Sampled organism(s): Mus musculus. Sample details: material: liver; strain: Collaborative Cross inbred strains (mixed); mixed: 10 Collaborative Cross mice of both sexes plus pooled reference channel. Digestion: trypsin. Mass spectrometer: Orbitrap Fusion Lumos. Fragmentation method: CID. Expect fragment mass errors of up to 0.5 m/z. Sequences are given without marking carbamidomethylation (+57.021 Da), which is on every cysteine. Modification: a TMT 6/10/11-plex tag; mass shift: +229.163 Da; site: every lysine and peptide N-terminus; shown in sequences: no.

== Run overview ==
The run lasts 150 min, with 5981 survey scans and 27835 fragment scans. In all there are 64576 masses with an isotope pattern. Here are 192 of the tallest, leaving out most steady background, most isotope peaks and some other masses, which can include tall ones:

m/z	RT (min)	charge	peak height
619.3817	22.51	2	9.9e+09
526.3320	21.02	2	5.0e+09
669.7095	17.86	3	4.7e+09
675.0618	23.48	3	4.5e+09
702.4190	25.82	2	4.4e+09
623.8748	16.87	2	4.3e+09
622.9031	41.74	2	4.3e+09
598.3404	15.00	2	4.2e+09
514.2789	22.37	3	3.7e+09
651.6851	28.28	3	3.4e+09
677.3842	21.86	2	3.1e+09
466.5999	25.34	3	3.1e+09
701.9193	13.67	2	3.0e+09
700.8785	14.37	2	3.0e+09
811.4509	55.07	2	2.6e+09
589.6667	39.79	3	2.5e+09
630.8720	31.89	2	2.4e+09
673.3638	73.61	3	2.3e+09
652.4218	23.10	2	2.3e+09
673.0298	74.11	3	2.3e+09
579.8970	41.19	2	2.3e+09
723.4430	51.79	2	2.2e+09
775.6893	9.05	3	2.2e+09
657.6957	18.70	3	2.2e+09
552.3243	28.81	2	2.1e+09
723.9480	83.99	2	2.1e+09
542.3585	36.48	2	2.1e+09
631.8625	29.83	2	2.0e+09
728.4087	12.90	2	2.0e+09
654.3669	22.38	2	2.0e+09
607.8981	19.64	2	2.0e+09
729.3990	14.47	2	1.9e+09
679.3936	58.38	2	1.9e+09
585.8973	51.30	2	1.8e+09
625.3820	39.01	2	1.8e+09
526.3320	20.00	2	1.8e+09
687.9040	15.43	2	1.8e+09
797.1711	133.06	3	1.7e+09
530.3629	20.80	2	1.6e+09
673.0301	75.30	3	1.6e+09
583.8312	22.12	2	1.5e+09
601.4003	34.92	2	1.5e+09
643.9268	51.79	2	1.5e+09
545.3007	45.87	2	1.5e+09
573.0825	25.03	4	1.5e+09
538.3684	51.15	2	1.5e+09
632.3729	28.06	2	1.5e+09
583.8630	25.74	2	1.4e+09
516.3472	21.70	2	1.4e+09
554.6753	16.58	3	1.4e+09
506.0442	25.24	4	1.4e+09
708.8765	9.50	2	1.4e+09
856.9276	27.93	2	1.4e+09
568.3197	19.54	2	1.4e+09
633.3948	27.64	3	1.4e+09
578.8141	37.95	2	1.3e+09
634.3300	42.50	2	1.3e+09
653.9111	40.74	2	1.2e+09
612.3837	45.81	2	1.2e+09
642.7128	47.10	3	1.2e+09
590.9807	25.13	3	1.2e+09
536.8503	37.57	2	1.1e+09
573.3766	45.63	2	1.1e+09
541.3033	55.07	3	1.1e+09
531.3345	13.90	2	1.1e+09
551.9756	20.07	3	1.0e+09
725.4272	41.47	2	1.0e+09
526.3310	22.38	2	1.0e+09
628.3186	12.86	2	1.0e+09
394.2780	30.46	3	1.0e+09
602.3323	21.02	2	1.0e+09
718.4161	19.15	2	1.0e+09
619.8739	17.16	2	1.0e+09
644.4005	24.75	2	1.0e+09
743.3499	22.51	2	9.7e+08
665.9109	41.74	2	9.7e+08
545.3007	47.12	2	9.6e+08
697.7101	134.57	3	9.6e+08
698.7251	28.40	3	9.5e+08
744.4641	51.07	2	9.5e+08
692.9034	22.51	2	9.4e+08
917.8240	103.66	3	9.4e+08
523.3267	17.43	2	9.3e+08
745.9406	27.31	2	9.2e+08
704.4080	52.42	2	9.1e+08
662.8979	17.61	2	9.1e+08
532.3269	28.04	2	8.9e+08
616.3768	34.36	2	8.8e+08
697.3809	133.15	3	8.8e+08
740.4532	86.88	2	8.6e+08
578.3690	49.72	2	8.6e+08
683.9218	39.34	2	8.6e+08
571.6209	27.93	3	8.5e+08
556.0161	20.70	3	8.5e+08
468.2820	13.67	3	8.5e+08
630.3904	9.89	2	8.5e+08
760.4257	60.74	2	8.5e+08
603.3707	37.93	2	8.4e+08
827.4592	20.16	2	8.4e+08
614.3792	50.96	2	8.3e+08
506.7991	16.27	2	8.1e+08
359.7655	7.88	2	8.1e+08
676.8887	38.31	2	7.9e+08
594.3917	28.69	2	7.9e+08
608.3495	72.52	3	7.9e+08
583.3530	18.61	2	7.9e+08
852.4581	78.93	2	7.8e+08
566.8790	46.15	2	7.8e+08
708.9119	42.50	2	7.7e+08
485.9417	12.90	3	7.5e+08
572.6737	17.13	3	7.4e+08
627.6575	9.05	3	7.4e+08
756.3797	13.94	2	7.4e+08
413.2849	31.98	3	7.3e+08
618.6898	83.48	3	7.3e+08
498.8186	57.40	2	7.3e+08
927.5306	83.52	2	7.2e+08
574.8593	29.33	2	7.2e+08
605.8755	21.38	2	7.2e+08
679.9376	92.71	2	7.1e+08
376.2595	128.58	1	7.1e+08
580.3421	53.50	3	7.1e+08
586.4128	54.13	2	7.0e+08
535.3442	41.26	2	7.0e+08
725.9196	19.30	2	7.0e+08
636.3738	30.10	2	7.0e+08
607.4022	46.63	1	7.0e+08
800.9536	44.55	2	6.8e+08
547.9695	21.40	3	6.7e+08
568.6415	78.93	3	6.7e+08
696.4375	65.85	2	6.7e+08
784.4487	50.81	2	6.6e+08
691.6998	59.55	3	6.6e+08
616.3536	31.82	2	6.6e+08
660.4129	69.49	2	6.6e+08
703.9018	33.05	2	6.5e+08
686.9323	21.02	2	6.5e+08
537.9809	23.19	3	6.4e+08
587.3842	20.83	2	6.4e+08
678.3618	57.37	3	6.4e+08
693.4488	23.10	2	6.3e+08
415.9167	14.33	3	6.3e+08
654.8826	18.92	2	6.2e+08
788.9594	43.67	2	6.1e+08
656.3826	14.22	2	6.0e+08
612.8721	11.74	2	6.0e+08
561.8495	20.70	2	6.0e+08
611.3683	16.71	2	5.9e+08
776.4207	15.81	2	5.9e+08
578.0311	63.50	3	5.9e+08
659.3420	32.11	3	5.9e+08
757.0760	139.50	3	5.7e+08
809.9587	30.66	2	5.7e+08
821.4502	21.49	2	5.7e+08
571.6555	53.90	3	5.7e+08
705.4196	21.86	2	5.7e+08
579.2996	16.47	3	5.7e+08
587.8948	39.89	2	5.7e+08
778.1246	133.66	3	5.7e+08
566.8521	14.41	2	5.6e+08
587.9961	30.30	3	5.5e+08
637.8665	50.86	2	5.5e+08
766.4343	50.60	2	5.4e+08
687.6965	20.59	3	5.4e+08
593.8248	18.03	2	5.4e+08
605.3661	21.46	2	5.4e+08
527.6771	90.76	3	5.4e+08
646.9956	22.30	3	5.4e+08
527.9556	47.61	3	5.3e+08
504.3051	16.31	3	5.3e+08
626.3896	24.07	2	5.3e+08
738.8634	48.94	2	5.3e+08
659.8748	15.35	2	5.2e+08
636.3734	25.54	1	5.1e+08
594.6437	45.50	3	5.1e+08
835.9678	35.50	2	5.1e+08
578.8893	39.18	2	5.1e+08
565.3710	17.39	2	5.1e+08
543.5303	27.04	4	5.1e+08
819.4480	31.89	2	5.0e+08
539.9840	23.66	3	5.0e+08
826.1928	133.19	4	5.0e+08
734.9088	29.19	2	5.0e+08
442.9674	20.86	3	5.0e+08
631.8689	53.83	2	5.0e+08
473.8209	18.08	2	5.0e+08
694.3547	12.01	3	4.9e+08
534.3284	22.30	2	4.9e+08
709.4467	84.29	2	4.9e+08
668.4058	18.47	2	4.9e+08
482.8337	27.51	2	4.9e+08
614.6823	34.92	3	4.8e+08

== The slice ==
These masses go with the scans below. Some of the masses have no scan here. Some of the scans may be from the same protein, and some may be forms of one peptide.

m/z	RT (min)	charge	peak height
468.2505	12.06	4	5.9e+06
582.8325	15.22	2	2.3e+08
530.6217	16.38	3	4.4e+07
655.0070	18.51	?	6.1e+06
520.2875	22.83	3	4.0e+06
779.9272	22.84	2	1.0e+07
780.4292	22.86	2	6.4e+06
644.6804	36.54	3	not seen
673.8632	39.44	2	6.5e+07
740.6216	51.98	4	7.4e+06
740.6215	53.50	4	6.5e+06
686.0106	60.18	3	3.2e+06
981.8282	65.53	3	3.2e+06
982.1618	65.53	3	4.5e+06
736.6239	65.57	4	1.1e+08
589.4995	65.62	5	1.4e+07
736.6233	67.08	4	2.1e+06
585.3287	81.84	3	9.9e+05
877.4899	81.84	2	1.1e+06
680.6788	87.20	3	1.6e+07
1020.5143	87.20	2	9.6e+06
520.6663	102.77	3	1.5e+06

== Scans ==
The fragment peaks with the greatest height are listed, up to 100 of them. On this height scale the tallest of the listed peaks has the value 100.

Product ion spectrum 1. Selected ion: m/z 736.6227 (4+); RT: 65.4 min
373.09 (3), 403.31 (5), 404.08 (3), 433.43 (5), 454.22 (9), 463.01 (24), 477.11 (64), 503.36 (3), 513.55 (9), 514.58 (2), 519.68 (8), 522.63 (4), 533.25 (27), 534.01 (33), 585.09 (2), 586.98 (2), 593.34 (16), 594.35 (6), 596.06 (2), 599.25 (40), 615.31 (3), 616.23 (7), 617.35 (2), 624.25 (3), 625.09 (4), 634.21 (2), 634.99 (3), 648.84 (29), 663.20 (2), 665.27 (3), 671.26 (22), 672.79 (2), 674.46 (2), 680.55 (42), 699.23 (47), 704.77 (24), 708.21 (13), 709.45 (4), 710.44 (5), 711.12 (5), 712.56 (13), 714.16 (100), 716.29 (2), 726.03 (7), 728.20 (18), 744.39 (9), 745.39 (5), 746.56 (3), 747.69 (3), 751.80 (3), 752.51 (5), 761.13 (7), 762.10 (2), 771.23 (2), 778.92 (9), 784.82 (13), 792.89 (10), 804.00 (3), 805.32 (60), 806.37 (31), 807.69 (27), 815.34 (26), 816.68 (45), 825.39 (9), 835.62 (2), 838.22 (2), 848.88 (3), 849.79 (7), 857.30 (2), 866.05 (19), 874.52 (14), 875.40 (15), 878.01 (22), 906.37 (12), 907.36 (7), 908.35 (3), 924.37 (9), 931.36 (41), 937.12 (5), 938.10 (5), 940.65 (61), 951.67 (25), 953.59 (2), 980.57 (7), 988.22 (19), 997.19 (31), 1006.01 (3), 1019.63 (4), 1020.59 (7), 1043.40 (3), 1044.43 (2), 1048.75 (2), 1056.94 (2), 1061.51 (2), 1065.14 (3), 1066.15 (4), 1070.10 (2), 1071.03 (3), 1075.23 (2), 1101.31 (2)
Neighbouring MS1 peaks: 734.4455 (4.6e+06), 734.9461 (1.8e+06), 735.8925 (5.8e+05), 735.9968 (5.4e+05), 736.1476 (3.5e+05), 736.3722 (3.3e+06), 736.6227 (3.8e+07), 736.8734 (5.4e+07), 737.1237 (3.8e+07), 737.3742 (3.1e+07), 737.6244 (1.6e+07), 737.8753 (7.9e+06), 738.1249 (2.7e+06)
Candidate sequences:
#1 DASLQAHLMVQCLGFHTPDCGK, probability 99%
From: S-methylmethionine--homocysteine S-methyltransferase BHMT2 (Bhmt2, Q91WS4)
Marked peaks:
477.11 → b7++
533.25 → b8++
593.34 → y3
594.35 → y3 isotope
616.23 → b4
617.35 → b4 isotope
708.21 → y4
712.56 → b11++
744.39 → b5
745.39 → b5 isotope
792.89 → b12++
805.32 → y5
806.37 → y5 isotope
815.34 → b6
825.39 → y12++
848.88 → b13++
874.52 → y13++
906.37 → y6
907.36 → y6 isotope
1043.40 → y7
1044.43 → y7 isotope
1065.14 → y16++

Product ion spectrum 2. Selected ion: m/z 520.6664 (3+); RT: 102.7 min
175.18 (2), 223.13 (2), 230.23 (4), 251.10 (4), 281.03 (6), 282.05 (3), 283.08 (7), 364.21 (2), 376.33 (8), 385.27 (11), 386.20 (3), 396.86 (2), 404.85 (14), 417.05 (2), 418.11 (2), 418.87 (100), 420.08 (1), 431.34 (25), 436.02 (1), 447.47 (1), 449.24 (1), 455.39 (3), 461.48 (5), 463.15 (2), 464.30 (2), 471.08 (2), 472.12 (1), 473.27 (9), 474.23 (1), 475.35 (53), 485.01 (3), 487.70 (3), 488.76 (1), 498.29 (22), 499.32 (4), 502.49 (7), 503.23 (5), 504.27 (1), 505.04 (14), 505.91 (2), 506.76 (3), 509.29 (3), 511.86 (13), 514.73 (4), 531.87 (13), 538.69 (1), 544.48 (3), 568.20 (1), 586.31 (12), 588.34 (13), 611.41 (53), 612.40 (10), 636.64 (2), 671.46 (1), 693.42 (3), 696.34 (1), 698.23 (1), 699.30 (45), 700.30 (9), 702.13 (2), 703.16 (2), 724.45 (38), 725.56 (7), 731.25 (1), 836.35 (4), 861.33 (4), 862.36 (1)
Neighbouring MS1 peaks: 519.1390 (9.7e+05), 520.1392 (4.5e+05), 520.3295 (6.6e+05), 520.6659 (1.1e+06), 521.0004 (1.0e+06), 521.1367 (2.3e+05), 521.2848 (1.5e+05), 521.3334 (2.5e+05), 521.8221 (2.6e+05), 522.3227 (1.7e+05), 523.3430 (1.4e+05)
Candidate sequences:
#1 NEILHLILPLR, probability 99%
From: Integrator complex assembly factor WDR73 (Wdr73, Q9CWR1)
Marked peaks:
385.27 → y3
386.20 → y3 isotope
418.87 → b5++
431.34 → y7++
473.27 → b2
474.23 → b2 isotope
475.35 → b6++
487.70 → y8++
498.29 → y4
499.32 → y4 isotope
531.87 → b7++
544.48 → y9++
586.31 → b3
588.34 → b8++
611.41 → y5
612.40 → y5 isotope
693.42 → b10++
699.30 → b4
700.30 → b4 isotope
724.45 → y6
725.56 → y6 isotope
836.35 → b5

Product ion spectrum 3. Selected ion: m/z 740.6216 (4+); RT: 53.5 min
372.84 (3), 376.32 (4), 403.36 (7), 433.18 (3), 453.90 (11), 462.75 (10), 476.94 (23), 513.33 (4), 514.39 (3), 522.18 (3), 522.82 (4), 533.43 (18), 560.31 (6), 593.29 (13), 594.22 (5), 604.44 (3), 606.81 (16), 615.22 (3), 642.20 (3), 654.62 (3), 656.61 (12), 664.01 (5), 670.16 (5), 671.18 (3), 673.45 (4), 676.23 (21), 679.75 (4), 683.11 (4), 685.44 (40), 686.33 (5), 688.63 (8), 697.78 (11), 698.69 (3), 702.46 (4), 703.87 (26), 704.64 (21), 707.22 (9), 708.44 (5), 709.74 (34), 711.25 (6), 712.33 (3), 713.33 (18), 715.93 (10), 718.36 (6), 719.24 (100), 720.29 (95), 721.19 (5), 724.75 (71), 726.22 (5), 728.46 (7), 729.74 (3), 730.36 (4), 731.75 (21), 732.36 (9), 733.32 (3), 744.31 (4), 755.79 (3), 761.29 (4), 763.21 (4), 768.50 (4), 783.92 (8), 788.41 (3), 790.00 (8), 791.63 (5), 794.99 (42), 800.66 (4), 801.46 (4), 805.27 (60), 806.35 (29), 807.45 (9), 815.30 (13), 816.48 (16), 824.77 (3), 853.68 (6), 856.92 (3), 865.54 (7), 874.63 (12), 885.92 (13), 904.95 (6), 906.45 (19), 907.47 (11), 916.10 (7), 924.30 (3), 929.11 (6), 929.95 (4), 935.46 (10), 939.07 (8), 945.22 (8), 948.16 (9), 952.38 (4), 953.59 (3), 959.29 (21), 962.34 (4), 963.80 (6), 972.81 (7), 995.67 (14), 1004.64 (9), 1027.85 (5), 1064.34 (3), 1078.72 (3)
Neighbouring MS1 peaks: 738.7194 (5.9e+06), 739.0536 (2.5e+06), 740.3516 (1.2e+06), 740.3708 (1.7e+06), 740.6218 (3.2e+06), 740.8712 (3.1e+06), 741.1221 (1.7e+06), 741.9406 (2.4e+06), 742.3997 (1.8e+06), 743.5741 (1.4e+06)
Against scan 1, this peptide measures about 16.00 Da heavier. The peaks in common include that scan's b5, b6, b7++, b8++, y3, y5, y6 and y13++.
Candidate sequences:
#1 DASLQAHLM[Oxidation]VQCLGFHTPDCGK, probability 99%
From: S-methylmethionine--homocysteine S-methyltransferase BHMT2 (Bhmt2, Q91WS4)
Marked peaks:
376.32 → y1
433.18 → y2
453.90 → y6++
476.94 → b7++
533.43 → b8++
593.29 → y3
594.22 → y3 isotope
606.81 → b9++
656.61 → b10++
685.44 → b16+++
715.93 → y16+++
719.24 → b17+++
744.31 → b5
805.27 → y5
806.35 → y5 isotope
815.30 → b6
874.63 → y13++
885.92 → b14++
906.45 → y6
907.47 → y6 isotope
935.46 → b7-NH3
948.16 → y14++
952.38 → b7
959.29 → b15++
1004.64 → y15++

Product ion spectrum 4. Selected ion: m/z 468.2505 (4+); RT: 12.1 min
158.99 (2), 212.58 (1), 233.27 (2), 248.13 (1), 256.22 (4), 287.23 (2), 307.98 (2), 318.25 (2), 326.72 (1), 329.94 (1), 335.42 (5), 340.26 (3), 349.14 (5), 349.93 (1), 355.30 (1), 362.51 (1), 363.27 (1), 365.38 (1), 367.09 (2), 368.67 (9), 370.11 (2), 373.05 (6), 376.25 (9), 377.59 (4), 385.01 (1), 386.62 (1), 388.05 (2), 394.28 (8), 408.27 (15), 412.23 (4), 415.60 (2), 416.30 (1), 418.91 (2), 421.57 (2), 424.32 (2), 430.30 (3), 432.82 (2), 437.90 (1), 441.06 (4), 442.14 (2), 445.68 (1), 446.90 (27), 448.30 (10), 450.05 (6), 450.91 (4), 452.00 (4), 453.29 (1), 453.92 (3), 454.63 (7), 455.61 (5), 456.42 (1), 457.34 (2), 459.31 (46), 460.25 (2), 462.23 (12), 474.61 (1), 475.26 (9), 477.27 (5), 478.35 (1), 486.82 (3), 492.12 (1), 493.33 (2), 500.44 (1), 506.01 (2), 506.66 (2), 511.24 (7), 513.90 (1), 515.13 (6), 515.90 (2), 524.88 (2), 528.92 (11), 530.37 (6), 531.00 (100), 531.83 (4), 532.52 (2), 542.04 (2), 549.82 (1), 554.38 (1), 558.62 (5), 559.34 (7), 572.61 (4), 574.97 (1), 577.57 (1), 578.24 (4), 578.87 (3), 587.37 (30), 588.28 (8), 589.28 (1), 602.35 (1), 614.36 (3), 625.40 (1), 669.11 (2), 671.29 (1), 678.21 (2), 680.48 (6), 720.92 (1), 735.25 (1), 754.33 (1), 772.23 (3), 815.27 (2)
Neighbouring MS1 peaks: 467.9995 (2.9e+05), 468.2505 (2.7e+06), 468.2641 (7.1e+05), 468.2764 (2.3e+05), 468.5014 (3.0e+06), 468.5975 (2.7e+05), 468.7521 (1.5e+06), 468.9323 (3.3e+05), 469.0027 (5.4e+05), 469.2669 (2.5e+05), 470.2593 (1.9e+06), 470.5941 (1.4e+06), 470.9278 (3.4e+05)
Candidate sequences:
#1 HGSWGSGLNMHTK, probability 99%
From: S-methylmethionine--homocysteine S-methyltransferase BHMT2 (Bhmt2, Q91WS4)
Marked peaks:
368.67 → b5-H2O++
376.25 → y1
448.30 → y10-H2O+++ or y10-NH3+++
459.31 → y2-H2O or b11-H2O+++
477.27 → y2
478.35 → y2 isotope
486.82 → y6++
511.24 → b3
587.37 → y9++
614.36 → y3

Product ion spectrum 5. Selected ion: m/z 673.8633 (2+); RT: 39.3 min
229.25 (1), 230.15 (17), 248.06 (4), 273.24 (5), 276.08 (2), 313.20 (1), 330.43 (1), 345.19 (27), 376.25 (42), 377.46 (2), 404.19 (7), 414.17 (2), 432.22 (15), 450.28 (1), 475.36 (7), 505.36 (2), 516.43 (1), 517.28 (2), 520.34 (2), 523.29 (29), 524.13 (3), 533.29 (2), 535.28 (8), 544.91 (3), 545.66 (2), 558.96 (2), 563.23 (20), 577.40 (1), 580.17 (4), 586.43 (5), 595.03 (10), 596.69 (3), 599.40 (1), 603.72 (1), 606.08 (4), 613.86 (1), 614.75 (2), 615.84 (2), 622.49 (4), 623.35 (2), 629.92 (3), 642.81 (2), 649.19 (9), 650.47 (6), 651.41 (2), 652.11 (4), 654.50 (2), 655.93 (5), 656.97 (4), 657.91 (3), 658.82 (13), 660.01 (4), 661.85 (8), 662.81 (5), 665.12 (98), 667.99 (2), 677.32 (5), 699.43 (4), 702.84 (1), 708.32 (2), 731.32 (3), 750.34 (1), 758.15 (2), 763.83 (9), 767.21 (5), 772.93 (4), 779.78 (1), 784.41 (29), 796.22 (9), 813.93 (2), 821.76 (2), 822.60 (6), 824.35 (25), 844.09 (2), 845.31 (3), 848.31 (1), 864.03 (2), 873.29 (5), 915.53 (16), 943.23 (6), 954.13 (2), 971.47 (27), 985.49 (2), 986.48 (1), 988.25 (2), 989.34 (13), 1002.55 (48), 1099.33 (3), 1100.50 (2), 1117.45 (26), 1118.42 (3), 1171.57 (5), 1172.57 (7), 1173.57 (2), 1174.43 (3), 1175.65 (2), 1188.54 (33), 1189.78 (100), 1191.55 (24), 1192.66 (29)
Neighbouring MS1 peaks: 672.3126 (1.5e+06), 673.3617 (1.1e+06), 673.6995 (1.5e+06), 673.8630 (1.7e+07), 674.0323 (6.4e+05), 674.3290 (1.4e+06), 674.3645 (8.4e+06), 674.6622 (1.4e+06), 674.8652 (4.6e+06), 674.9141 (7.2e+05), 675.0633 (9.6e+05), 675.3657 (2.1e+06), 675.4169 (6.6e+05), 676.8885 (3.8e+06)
Candidate sequences:
#1 DSMNFFK, probability 99%
From: Cytochrome P450 3A25 (Cyp3a25, O09158)
Marked peaks:
345.19 → b1
376.25 → y1
404.19 → a2
432.22 → b2
505.36 → y2-H2O
523.29 → y2
524.13 → y2 isotope
535.28 → a3
563.23 → b3
665.12 → p-H2O++
677.32 → b4
784.41 → y4
824.35 → b5
915.53 → y5
971.47 → b6
1002.55 → y6

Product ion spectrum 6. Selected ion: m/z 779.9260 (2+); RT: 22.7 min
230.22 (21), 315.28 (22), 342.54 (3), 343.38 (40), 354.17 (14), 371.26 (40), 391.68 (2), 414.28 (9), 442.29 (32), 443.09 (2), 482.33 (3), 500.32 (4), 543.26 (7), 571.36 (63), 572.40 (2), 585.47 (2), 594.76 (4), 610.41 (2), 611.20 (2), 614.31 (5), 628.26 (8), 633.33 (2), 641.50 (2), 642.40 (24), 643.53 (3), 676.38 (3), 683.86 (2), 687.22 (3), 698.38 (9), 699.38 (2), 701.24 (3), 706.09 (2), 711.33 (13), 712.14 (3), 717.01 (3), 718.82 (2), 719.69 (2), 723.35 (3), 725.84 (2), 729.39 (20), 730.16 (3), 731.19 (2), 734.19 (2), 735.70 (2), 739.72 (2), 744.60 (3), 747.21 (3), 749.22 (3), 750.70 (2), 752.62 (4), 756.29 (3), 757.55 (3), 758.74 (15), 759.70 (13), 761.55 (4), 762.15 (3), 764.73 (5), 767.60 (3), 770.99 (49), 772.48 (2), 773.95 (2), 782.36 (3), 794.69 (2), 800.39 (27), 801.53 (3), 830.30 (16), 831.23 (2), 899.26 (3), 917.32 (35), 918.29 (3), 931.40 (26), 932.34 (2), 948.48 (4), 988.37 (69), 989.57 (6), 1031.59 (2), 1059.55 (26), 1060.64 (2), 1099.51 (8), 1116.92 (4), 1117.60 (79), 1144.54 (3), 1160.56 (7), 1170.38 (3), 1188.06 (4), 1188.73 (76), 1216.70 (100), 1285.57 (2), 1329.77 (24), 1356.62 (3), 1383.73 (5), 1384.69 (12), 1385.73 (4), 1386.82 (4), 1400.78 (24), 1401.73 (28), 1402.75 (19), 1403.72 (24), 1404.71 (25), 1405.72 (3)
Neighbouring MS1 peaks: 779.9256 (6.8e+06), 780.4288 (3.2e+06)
Candidate sequences:
#1 LVEASAMQEPVR, probability 99%
From: Peroxisome assembly protein 12 (Pex12, Q8VC48)
Marked peaks:
315.28 → a1
343.38 → b1
354.17 → y3-NH3
371.26 → y3
414.28 → a2
442.29 → b2
443.09 → b2 isotope
482.33 → y4-H2O
500.32 → y4
543.26 → a3
571.36 → b3
572.40 → b3 isotope
610.41 → y5-H2O
614.31 → a4
628.26 → y5
642.40 → b4
643.53 → b4 isotope
711.33 → b5-H2O
712.14 → b5-H2O isotope
729.39 → b5
770.99 → p-H2O++
772.48 → a6
782.36 → b6-H2O
800.39 → b6
801.53 → b6 isotope
830.30 → y7
831.23 → y7 isotope
917.32 → y8
918.29 → y8 isotope
931.40 → b7
932.34 → b7 isotope
988.37 → y9
989.57 → y9 isotope
1059.55 → b8
1060.64 → b8 isotope
1099.51 → y10-H2O
1117.60 → y10
1160.56 → a9
1188.73 → b9
1216.70 → y11
1285.57 → b10
1384.69 → b11
1385.73 → b11 isotope

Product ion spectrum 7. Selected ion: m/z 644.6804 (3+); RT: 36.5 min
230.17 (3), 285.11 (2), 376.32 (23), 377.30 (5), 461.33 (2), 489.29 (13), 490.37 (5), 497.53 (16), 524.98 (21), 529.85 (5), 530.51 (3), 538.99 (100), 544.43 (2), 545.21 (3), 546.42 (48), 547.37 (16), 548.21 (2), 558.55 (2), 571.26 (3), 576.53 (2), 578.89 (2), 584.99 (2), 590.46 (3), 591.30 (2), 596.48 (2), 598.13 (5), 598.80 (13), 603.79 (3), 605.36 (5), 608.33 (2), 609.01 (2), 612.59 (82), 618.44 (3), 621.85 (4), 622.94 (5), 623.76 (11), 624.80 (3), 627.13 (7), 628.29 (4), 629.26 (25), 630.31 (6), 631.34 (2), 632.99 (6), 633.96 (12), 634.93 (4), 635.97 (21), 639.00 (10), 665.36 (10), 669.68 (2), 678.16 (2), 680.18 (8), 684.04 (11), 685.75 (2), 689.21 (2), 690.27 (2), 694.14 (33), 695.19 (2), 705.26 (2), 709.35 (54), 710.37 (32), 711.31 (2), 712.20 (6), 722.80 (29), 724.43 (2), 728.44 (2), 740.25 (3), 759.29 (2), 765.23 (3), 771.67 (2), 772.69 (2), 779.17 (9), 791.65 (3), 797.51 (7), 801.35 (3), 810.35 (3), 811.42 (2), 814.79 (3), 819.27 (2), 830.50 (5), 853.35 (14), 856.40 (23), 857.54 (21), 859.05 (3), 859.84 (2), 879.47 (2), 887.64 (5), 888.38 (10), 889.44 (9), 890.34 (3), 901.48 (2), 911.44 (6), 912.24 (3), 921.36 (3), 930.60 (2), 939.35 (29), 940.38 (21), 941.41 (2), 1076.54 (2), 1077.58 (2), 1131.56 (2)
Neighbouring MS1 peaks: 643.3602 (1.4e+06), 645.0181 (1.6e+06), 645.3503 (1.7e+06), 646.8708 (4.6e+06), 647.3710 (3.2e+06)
Candidate sequences:
#1 TSASFSEHFYGLK, probability 99%
From: Peroxisome assembly protein 12 (Pex12, Q8VC48)
Marked peaks:
376.32 → y1
377.30 → y1 isotope
489.29 → y2 or b3
497.53 → y6++
538.99 → b8++
546.42 → y3
547.37 → y3 isotope
605.36 → y8++
612.59 → b9++
639.00 → p-H2O+++
694.14 → b10++
709.35 → y4
710.37 → y4 isotope
722.80 → y10++ or b11++
779.17 → b12++
801.35 → y12++
810.35 → b6
856.40 → y5
939.35 → b7
940.38 → b7 isotope

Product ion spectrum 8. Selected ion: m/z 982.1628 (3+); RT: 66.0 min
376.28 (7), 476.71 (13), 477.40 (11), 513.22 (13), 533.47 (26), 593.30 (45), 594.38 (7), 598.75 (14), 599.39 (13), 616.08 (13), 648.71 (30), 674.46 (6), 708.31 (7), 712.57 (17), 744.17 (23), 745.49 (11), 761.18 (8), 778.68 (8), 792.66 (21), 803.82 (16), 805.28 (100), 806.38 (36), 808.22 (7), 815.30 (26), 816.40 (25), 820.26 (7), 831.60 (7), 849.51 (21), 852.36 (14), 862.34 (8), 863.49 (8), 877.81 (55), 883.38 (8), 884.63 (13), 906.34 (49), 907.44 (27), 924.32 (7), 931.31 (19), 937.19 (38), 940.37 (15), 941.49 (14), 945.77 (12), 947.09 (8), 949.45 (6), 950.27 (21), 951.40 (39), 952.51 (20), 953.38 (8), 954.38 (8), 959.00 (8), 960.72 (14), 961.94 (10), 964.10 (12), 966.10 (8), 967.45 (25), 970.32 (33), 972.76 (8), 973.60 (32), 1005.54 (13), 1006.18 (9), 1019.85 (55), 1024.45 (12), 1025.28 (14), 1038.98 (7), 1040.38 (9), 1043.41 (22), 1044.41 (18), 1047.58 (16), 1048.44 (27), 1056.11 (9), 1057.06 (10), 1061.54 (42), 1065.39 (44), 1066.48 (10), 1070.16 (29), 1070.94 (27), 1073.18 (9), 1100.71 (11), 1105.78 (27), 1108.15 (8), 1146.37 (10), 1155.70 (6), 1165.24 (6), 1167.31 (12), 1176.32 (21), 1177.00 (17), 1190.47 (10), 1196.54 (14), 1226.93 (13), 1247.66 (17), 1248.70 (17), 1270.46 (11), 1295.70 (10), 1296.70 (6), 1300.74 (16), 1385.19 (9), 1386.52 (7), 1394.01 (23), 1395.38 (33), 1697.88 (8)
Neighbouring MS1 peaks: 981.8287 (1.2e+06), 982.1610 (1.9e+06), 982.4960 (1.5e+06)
Candidate sequences:
#1 DASLQAHLMVQCLGFHTPDCGK as its M+1 isotope, probability 90%
#2 DASLQAHLMVQ[Deamidated]CLGFHTPDCGK, probability 5%
From: S-methylmethionine--homocysteine S-methyltransferase BHMT2 (Bhmt2, Q91WS4)
Marked peaks, assuming the first:
376.28 → y1
476.71 → b7++
533.47 → b8++
593.30 → y3
594.38 → y3 isotope
598.75 → b9++
616.08 → b4
648.71 → b10++
708.31 → y4
712.57 → b11++
744.17 → b5
761.18 → y11++
792.66 → b12++
805.28 → y5
806.38 → y5 isotope
815.30 → b6
877.81 → b14++
906.34 → y6
907.44 → y6 isotope
924.32 → a7
940.37 → y14++
951.40 → b15++
1019.85 → b16++
1043.41 → y7
1044.41 → y7 isotope
1048.44 → b8-NH3
1065.39 → b8 or y16++
1070.16 → b17++
1100.71 → y17++
1176.32 → b19++
1190.47 → y8
1196.54 → b9
1247.66 → y9 or b20-NH3++
1295.70 → b10
1296.70 → b10 isotope

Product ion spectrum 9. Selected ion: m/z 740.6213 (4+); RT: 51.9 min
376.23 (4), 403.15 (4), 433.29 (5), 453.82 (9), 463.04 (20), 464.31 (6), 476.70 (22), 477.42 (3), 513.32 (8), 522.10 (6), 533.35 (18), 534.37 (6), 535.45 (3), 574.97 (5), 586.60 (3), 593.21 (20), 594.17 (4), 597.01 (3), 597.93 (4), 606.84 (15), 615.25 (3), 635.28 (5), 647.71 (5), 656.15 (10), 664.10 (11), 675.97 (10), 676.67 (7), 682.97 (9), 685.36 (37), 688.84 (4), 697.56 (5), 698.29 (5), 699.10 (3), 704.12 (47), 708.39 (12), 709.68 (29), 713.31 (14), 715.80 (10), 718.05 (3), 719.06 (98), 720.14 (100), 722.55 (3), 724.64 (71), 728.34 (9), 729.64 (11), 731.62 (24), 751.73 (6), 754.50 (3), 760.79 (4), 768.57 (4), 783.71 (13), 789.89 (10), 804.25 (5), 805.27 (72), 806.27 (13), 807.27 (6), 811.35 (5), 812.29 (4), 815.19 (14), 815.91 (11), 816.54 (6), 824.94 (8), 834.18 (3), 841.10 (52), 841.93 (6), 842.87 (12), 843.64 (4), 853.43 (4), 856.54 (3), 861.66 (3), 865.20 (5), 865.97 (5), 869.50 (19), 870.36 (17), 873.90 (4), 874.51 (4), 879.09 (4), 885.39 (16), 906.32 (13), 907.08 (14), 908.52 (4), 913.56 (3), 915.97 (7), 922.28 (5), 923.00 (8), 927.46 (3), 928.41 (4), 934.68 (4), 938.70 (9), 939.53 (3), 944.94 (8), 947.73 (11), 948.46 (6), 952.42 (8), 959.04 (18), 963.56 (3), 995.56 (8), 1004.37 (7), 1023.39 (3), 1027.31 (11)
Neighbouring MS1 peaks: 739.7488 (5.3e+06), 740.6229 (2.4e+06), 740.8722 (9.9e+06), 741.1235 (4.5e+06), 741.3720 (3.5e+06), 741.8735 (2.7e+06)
The same precursor as scan 3, but 2 min earlier. Shared peaks include that scan's b16+++, b17+++, y1, y3, y5, y6, y6++ and y15++.
Candidate sequences:
#1 DASLQAHLM[Oxidation]VQCLGFHTPDCGK, probability 99%
From: S-methylmethionine--homocysteine S-methyltransferase BHMT2 (Bhmt2, Q91WS4)
Marked peaks:
376.23 → y1
453.82 → y6++
476.70 → b7++
533.35 → b8++
593.21 → y3
594.17 → y3 isotope
606.84 → b9++
685.36 → b16+++
708.39 → y4
719.06 → b17+++
720.14 → b11++
760.79 → y11++
805.27 → y5
806.27 → y5 isotope
824.94 → y12++
885.39 → b14++
906.32 → y6
952.42 → b7
959.04 → b15++
1004.37 → y15++
1027.31 → b16++

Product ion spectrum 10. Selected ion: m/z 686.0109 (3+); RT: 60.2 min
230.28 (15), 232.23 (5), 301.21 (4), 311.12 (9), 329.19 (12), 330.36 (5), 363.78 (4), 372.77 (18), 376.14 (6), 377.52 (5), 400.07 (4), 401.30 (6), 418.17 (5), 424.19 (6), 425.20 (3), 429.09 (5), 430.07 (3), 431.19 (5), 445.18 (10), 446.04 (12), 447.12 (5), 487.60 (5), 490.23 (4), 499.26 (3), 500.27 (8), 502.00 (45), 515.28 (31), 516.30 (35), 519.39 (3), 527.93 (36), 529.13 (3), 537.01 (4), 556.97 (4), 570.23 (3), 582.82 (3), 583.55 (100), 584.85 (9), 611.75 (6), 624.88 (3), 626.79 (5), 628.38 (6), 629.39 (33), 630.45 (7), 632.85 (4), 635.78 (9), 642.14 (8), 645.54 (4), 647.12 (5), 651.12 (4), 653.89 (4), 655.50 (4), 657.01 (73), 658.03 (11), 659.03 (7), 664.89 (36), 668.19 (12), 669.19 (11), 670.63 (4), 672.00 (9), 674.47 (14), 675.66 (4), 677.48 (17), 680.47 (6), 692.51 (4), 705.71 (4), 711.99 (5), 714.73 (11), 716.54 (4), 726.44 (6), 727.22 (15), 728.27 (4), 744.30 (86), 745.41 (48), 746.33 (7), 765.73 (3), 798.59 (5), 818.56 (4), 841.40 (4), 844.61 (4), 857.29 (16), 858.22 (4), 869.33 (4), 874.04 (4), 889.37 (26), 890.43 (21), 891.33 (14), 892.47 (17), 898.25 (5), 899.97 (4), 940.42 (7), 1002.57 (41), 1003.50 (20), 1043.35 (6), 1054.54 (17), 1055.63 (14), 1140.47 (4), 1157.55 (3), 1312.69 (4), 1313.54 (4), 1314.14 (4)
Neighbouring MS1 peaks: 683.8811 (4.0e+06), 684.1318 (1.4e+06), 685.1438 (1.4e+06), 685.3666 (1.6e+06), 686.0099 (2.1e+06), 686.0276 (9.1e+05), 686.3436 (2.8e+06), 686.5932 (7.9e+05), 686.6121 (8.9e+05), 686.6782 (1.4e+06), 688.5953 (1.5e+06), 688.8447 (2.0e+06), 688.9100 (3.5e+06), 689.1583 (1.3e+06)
Candidate sequences:
#1 GNIDPYIYM[Oxidation]PFGNGPR, probability 98%
From: Cytochrome P450 3A25 (Cyp3a25, O09158)
Marked peaks:
311.12 → y3-H2O
329.19 → y3
372.77 → y7++
401.30 → b2
445.18 → b6++
446.04 → y8++
500.27 → y5
502.00 → b7++
527.93 → y9++
583.55 → b8++
629.39 → b4
630.45 → b4 isotope
657.01 → b9++
714.73 → y12++
726.44 → b5
727.22 → y7-NH3
728.27 → y7-NH3 isotope
744.30 → y7
745.41 → y7 isotope
889.37 → b6
1002.57 → b7
1003.50 → b7 isotope
1054.54 → y9
1055.63 → y9 isotope
1312.69 → b9
1313.54 → b9 isotope

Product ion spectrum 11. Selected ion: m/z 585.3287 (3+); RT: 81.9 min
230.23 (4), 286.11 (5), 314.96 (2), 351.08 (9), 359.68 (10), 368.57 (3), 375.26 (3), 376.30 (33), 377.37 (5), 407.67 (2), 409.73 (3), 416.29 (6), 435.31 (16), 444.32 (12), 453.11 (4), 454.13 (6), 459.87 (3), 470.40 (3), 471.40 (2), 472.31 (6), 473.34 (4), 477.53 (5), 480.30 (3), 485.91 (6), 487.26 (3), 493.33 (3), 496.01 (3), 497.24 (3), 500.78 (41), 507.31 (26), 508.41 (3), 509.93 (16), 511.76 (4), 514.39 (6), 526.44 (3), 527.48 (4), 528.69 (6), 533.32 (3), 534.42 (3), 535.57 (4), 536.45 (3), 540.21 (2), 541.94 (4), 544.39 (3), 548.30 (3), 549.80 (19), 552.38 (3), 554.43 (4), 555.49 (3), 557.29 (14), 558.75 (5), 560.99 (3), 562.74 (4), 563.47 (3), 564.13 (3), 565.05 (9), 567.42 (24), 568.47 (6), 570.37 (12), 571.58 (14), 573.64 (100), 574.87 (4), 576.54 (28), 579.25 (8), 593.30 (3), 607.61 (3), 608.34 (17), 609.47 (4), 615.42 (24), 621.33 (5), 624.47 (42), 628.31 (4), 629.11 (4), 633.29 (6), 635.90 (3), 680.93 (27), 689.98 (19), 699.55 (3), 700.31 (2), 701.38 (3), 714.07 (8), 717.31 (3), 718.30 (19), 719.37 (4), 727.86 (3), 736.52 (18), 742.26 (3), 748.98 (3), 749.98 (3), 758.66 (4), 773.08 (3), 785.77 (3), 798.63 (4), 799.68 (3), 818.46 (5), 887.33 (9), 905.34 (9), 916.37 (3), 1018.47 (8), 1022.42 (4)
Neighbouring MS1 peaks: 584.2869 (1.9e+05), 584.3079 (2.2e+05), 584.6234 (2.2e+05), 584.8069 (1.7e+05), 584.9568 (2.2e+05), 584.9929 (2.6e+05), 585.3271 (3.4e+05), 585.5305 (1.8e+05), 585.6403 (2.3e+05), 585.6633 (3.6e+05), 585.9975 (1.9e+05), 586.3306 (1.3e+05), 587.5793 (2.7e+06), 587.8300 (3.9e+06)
Candidate sequences:
#1 FGPWTSLQTMK, probability 99%
From: S-methylmethionine--homocysteine S-methyltransferase BHMT2 (Bhmt2, Q91WS4)
Marked peaks:
376.30 → y1
444.32 → b6-H2O++
500.78 → b7-H2O++
507.31 → y2
508.41 → y2 isotope
509.93 → b7++
565.05 → b8-H2O++
573.64 → b8++
608.34 → y3
609.47 → y3 isotope
615.42 → b9-H2O++
624.47 → b9++
689.98 → b10++
717.31 → b4
736.52 → y4
818.46 → b5
905.34 → b6
1018.47 → b7

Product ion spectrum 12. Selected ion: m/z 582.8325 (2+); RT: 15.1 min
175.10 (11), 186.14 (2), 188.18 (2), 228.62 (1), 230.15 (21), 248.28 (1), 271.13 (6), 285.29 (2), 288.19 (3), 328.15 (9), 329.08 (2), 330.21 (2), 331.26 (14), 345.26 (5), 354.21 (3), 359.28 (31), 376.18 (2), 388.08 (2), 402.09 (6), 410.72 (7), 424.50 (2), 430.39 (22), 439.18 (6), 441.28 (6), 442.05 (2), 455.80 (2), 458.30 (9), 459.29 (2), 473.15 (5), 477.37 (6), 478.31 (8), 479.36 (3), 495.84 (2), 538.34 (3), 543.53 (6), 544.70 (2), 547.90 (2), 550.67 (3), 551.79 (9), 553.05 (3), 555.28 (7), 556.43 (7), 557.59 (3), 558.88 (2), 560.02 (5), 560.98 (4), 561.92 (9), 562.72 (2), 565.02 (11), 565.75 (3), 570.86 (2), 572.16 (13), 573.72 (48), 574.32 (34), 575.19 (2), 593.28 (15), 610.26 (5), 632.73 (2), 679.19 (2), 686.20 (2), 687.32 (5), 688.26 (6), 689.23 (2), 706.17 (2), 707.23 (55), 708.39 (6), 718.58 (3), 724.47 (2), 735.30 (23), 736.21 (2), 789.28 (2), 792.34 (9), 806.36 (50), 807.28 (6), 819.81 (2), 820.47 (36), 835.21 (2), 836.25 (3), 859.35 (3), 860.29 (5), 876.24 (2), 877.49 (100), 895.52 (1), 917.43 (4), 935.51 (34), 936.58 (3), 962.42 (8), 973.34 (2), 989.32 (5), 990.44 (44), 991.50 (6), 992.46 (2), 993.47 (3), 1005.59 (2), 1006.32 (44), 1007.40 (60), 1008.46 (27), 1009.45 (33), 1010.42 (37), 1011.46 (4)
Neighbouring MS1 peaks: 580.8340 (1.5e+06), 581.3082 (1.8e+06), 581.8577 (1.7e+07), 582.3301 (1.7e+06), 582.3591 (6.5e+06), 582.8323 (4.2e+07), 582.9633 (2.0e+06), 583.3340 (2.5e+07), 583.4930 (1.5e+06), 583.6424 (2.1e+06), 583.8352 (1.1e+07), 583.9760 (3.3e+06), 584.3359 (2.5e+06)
Candidate sequences:
#1 EAYNLGIR, probability 99%
From: S-methylmethionine--homocysteine S-methyltransferase BHMT2 (Bhmt2, Q91WS4)
Marked peaks:
175.10 → y1
230.15 → y4++
271.13 → y2-NH3
288.19 → y2
328.15 → y3-NH3
331.26 → a1
345.26 → y3
359.28 → b1
430.39 → b2
441.28 → y4-NH3
458.30 → y4
459.29 → y4 isotope
555.28 → y5-NH3
572.16 → y5
573.72 → p-H2O++
593.28 → b3
707.23 → b4
708.39 → b4 isotope
735.30 → y6
736.21 → y6 isotope
792.34 → a5
806.36 → y7
807.28 → y7 isotope
820.47 → b5
859.35 → b6-H2O
877.49 → b6
990.44 → b7
991.50 → b7 isotope

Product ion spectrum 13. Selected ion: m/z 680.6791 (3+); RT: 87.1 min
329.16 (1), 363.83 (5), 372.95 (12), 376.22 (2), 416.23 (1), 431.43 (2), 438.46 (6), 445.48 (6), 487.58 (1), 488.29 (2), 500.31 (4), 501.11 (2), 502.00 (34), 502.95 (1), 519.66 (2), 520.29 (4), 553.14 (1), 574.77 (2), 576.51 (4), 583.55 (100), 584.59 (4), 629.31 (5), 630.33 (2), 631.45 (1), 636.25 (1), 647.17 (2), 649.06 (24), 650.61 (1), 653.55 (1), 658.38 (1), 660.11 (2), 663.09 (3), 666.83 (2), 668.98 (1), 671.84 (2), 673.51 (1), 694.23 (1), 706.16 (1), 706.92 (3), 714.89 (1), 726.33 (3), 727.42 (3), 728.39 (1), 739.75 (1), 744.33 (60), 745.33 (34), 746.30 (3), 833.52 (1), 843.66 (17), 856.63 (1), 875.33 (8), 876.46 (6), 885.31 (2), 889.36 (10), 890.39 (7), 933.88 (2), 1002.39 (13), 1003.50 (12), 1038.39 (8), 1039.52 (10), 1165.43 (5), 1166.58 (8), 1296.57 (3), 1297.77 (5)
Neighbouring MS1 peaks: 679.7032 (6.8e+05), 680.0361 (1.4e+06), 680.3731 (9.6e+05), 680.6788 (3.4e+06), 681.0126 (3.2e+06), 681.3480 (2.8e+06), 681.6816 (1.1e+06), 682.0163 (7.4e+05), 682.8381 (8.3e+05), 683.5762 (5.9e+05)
Compared with scan 10, this peptide measures about 16.00 Da lighter. The peaks in common include scan 10's b4, b6, b7, b7++, b8++, y5, y7 and y7++. Shifted by that mass, divided by the ion's charge: scan 10's b9 to 1296.57, b9++ to 649.06, y9 to 1038.39, y9++ to 519.66.
Candidate sequences:
#1 GNIDPYIYMPFGNGPR, probability 99%
From: Cytochrome P450 3A25 (Cyp3a25, O09158)
Marked peaks:
372.95 → y7++
500.31 → y5
502.00 → b7++
519.66 → y9++
583.55 → b8++
629.31 → b4
630.33 → b4 isotope
647.17 → y6
649.06 → b9++
744.33 → y7
745.33 → y7 isotope
875.33 → y8
876.46 → y8 isotope
889.36 → b6
890.39 → b6 isotope
1002.39 → b7
1038.39 → y9
1165.43 → b8
1296.57 → b9

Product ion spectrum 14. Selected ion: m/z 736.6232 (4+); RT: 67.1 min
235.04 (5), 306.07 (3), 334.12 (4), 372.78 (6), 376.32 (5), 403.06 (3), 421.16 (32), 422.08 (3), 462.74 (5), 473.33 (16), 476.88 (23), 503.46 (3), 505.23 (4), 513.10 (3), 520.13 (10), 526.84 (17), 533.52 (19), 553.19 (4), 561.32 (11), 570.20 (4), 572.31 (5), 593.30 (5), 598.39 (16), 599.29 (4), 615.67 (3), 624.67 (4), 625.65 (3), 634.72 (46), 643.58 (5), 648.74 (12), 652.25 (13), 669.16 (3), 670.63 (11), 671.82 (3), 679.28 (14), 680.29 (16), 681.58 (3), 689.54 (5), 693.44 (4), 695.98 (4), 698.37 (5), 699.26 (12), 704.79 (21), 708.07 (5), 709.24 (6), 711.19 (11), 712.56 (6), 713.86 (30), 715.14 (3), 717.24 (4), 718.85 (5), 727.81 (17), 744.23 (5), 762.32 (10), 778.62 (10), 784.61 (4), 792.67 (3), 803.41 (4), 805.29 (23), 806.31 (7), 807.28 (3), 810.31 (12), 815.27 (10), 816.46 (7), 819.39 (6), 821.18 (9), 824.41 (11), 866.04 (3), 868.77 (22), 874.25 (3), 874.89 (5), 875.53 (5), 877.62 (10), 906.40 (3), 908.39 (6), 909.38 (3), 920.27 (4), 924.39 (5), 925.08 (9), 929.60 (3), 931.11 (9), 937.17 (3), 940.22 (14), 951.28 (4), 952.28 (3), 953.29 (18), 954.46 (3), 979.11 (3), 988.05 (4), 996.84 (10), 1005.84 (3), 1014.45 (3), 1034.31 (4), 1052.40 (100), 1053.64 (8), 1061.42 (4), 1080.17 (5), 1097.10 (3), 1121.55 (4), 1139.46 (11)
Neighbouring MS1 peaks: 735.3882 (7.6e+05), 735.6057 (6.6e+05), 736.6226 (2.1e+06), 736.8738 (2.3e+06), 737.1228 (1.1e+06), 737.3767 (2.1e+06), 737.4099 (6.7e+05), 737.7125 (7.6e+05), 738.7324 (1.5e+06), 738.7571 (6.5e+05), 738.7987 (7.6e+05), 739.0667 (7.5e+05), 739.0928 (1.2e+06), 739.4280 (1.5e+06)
Same precursor as scan 1, but 2 min later. The peaks in common include that scan's b6, b7++, b8++, y3, y5 and y6.
Candidate sequences:
#1 DASLQAHLMVQCLGFHTPDCGK, probability 99%
From: S-methylmethionine--homocysteine S-methyltransferase BHMT2 (Bhmt2, Q91WS4)
Marked peaks:
376.32 → y1
476.88 → b7++
533.52 → b8++
593.30 → y3
598.39 → b4-H2O
599.29 → b4-H2O isotope
648.74 → b10++
680.29 → b16+++
713.86 → b17+++
805.29 → y5
806.31 → y5 isotope
815.27 → b6
816.46 → b6 isotope
877.62 → b14++
906.40 → y6
931.11 → y14-H2O++
940.22 → y14++
996.84 → y15++

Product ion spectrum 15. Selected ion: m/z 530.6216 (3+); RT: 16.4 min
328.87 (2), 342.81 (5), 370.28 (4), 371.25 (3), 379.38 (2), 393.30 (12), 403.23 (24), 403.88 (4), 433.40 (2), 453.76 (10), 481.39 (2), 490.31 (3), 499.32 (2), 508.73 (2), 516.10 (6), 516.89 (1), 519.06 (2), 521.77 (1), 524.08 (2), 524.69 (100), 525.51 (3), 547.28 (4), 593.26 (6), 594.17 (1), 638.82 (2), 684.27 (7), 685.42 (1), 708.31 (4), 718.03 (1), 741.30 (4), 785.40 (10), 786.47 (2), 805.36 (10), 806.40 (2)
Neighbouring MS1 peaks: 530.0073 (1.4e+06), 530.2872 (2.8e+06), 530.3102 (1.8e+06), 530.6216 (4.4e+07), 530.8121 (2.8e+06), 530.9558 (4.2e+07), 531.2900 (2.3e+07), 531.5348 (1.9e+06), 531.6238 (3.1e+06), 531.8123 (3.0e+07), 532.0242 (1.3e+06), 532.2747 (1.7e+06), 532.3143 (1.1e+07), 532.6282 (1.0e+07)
Compared with scan 1, this peptide measures about 1353.62 Da lighter. The peaks in common include that scan's y3, y4 and y5.
Candidate sequences:
#1 LGFHTPDCGK, probability 99%
From: S-methylmethionine--homocysteine S-methyltransferase BHMT2 (Bhmt2, Q91WS4)
Marked peaks:
393.30 → b5++
403.23 → y5++
453.76 → y6++
499.32 → b7++
524.69 → p-H2O+++
547.28 → b3
593.26 → y3
594.17 → y3 isotope
684.27 → b4
685.42 → b4 isotope
708.31 → y4
785.40 → b5
786.47 → b5 isotope
805.36 → y5
806.40 → y5 isotope

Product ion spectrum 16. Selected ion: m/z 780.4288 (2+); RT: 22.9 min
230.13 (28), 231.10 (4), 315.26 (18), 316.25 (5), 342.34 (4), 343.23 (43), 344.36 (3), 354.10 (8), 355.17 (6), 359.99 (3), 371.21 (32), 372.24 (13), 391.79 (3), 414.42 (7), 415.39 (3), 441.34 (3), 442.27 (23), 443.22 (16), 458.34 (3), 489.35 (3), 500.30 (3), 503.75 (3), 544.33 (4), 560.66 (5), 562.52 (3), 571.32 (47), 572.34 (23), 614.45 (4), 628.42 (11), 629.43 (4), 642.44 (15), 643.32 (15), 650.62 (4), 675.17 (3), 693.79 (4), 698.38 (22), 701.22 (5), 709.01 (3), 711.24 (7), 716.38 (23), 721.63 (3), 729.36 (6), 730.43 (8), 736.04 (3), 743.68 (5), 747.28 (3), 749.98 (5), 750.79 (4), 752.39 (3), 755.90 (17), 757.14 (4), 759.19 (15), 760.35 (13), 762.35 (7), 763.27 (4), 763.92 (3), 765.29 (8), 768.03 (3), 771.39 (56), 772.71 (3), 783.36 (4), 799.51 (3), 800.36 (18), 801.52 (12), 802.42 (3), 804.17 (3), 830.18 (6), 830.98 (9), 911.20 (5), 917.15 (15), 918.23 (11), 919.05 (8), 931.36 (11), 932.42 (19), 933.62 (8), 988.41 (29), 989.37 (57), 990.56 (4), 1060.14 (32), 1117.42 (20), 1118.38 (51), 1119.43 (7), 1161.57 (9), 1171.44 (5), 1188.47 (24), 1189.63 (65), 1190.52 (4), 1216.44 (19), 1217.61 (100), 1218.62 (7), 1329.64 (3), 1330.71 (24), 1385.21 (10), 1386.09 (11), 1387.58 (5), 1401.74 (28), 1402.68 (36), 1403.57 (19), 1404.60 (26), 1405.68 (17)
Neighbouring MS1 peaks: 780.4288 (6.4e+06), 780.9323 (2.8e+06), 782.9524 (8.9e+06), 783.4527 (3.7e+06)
Candidate sequences:
#1 LVEASAMQEPVR as its M+1 isotope, probability 98%
From: Peroxisome assembly protein 12 (Pex12, Q8VC48)
Marked peaks:
315.26 → a1
343.23 → b1
354.10 → y3-NH3
371.21 → y3
414.42 → a2
442.27 → b2
500.30 → y4
571.32 → b3
572.34 → b3 isotope
628.42 → y5
629.43 → y5 isotope
642.44 → b4
729.36 → b5
759.19 → y6
800.36 → b6
931.36 → b7
988.41 → y9
1117.42 → y10
1171.44 → b9-NH3
1188.47 → b9
1216.44 → y11

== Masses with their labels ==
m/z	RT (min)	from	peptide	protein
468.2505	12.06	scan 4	HGSWGSGLNMHTK	Bhmt2
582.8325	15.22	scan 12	EAYNLGIR	Bhmt2
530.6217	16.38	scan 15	LGFHTPDCGK	Bhmt2
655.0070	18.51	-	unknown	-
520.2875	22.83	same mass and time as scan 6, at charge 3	LVEASAMQEPVR	Pex12
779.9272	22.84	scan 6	LVEASAMQEPVR	Pex12
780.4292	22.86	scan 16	LVEASAMQEPVR as its M+1 isotope	Pex12
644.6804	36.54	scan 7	TSASFSEHFYGLK	Pex12
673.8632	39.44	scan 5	DSMNFFK	Cyp3a25
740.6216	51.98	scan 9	DASLQAHLM[Oxidation]VQCLGFHTPDCGK	Bhmt2
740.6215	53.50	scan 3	DASLQAHLM[Oxidation]VQCLGFHTPDCGK	Bhmt2
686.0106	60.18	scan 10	GNIDPYIYM[Oxidation]PFGNGPR	Cyp3a25
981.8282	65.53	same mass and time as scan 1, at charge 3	DASLQAHLMVQCLGFHTPDCGK	Bhmt2
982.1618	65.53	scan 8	DASLQAHLMVQCLGFHTPDCGK as its M+1 isotope	Bhmt2
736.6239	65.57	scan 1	DASLQAHLMVQCLGFHTPDCGK	Bhmt2
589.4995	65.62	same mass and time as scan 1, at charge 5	DASLQAHLMVQCLGFHTPDCGK	Bhmt2
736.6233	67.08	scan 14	DASLQAHLMVQCLGFHTPDCGK	Bhmt2
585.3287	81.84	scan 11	FGPWTSLQTMK	Bhmt2
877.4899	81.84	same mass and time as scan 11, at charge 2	FGPWTSLQTMK	Bhmt2
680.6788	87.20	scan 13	GNIDPYIYMPFGNGPR	Cyp3a25
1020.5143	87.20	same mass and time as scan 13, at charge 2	GNIDPYIYMPFGNGPR	Cyp3a25
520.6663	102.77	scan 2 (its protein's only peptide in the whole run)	NEILHLILPLR	Wdr73 (rests on one peptide)

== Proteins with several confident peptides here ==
- Scans 1, 3, 4, 8, 9, 11, 12, 14 and 15: 5 peptides of S-methylmethionine--homocysteine S-methyltransferase BHMT2 (Bhmt2, Q91WS4). These scans cover residues 210-220, 228-249, 278-285 and 319-331 of its 363 residues.
- Scans 5, 10 and 13: 2 peptides of Cytochrome P450 3A25 (Cyp3a25, O09158). These scans cover residues 244-250 and 425-440 of its 503 residues.
- Scans 6, 7 and 16: 2 peptides of Peroxisome assembly protein 12 (Pex12, Q8VC48). These scans cover residues 78-90 and 215-226 of its 359 residues.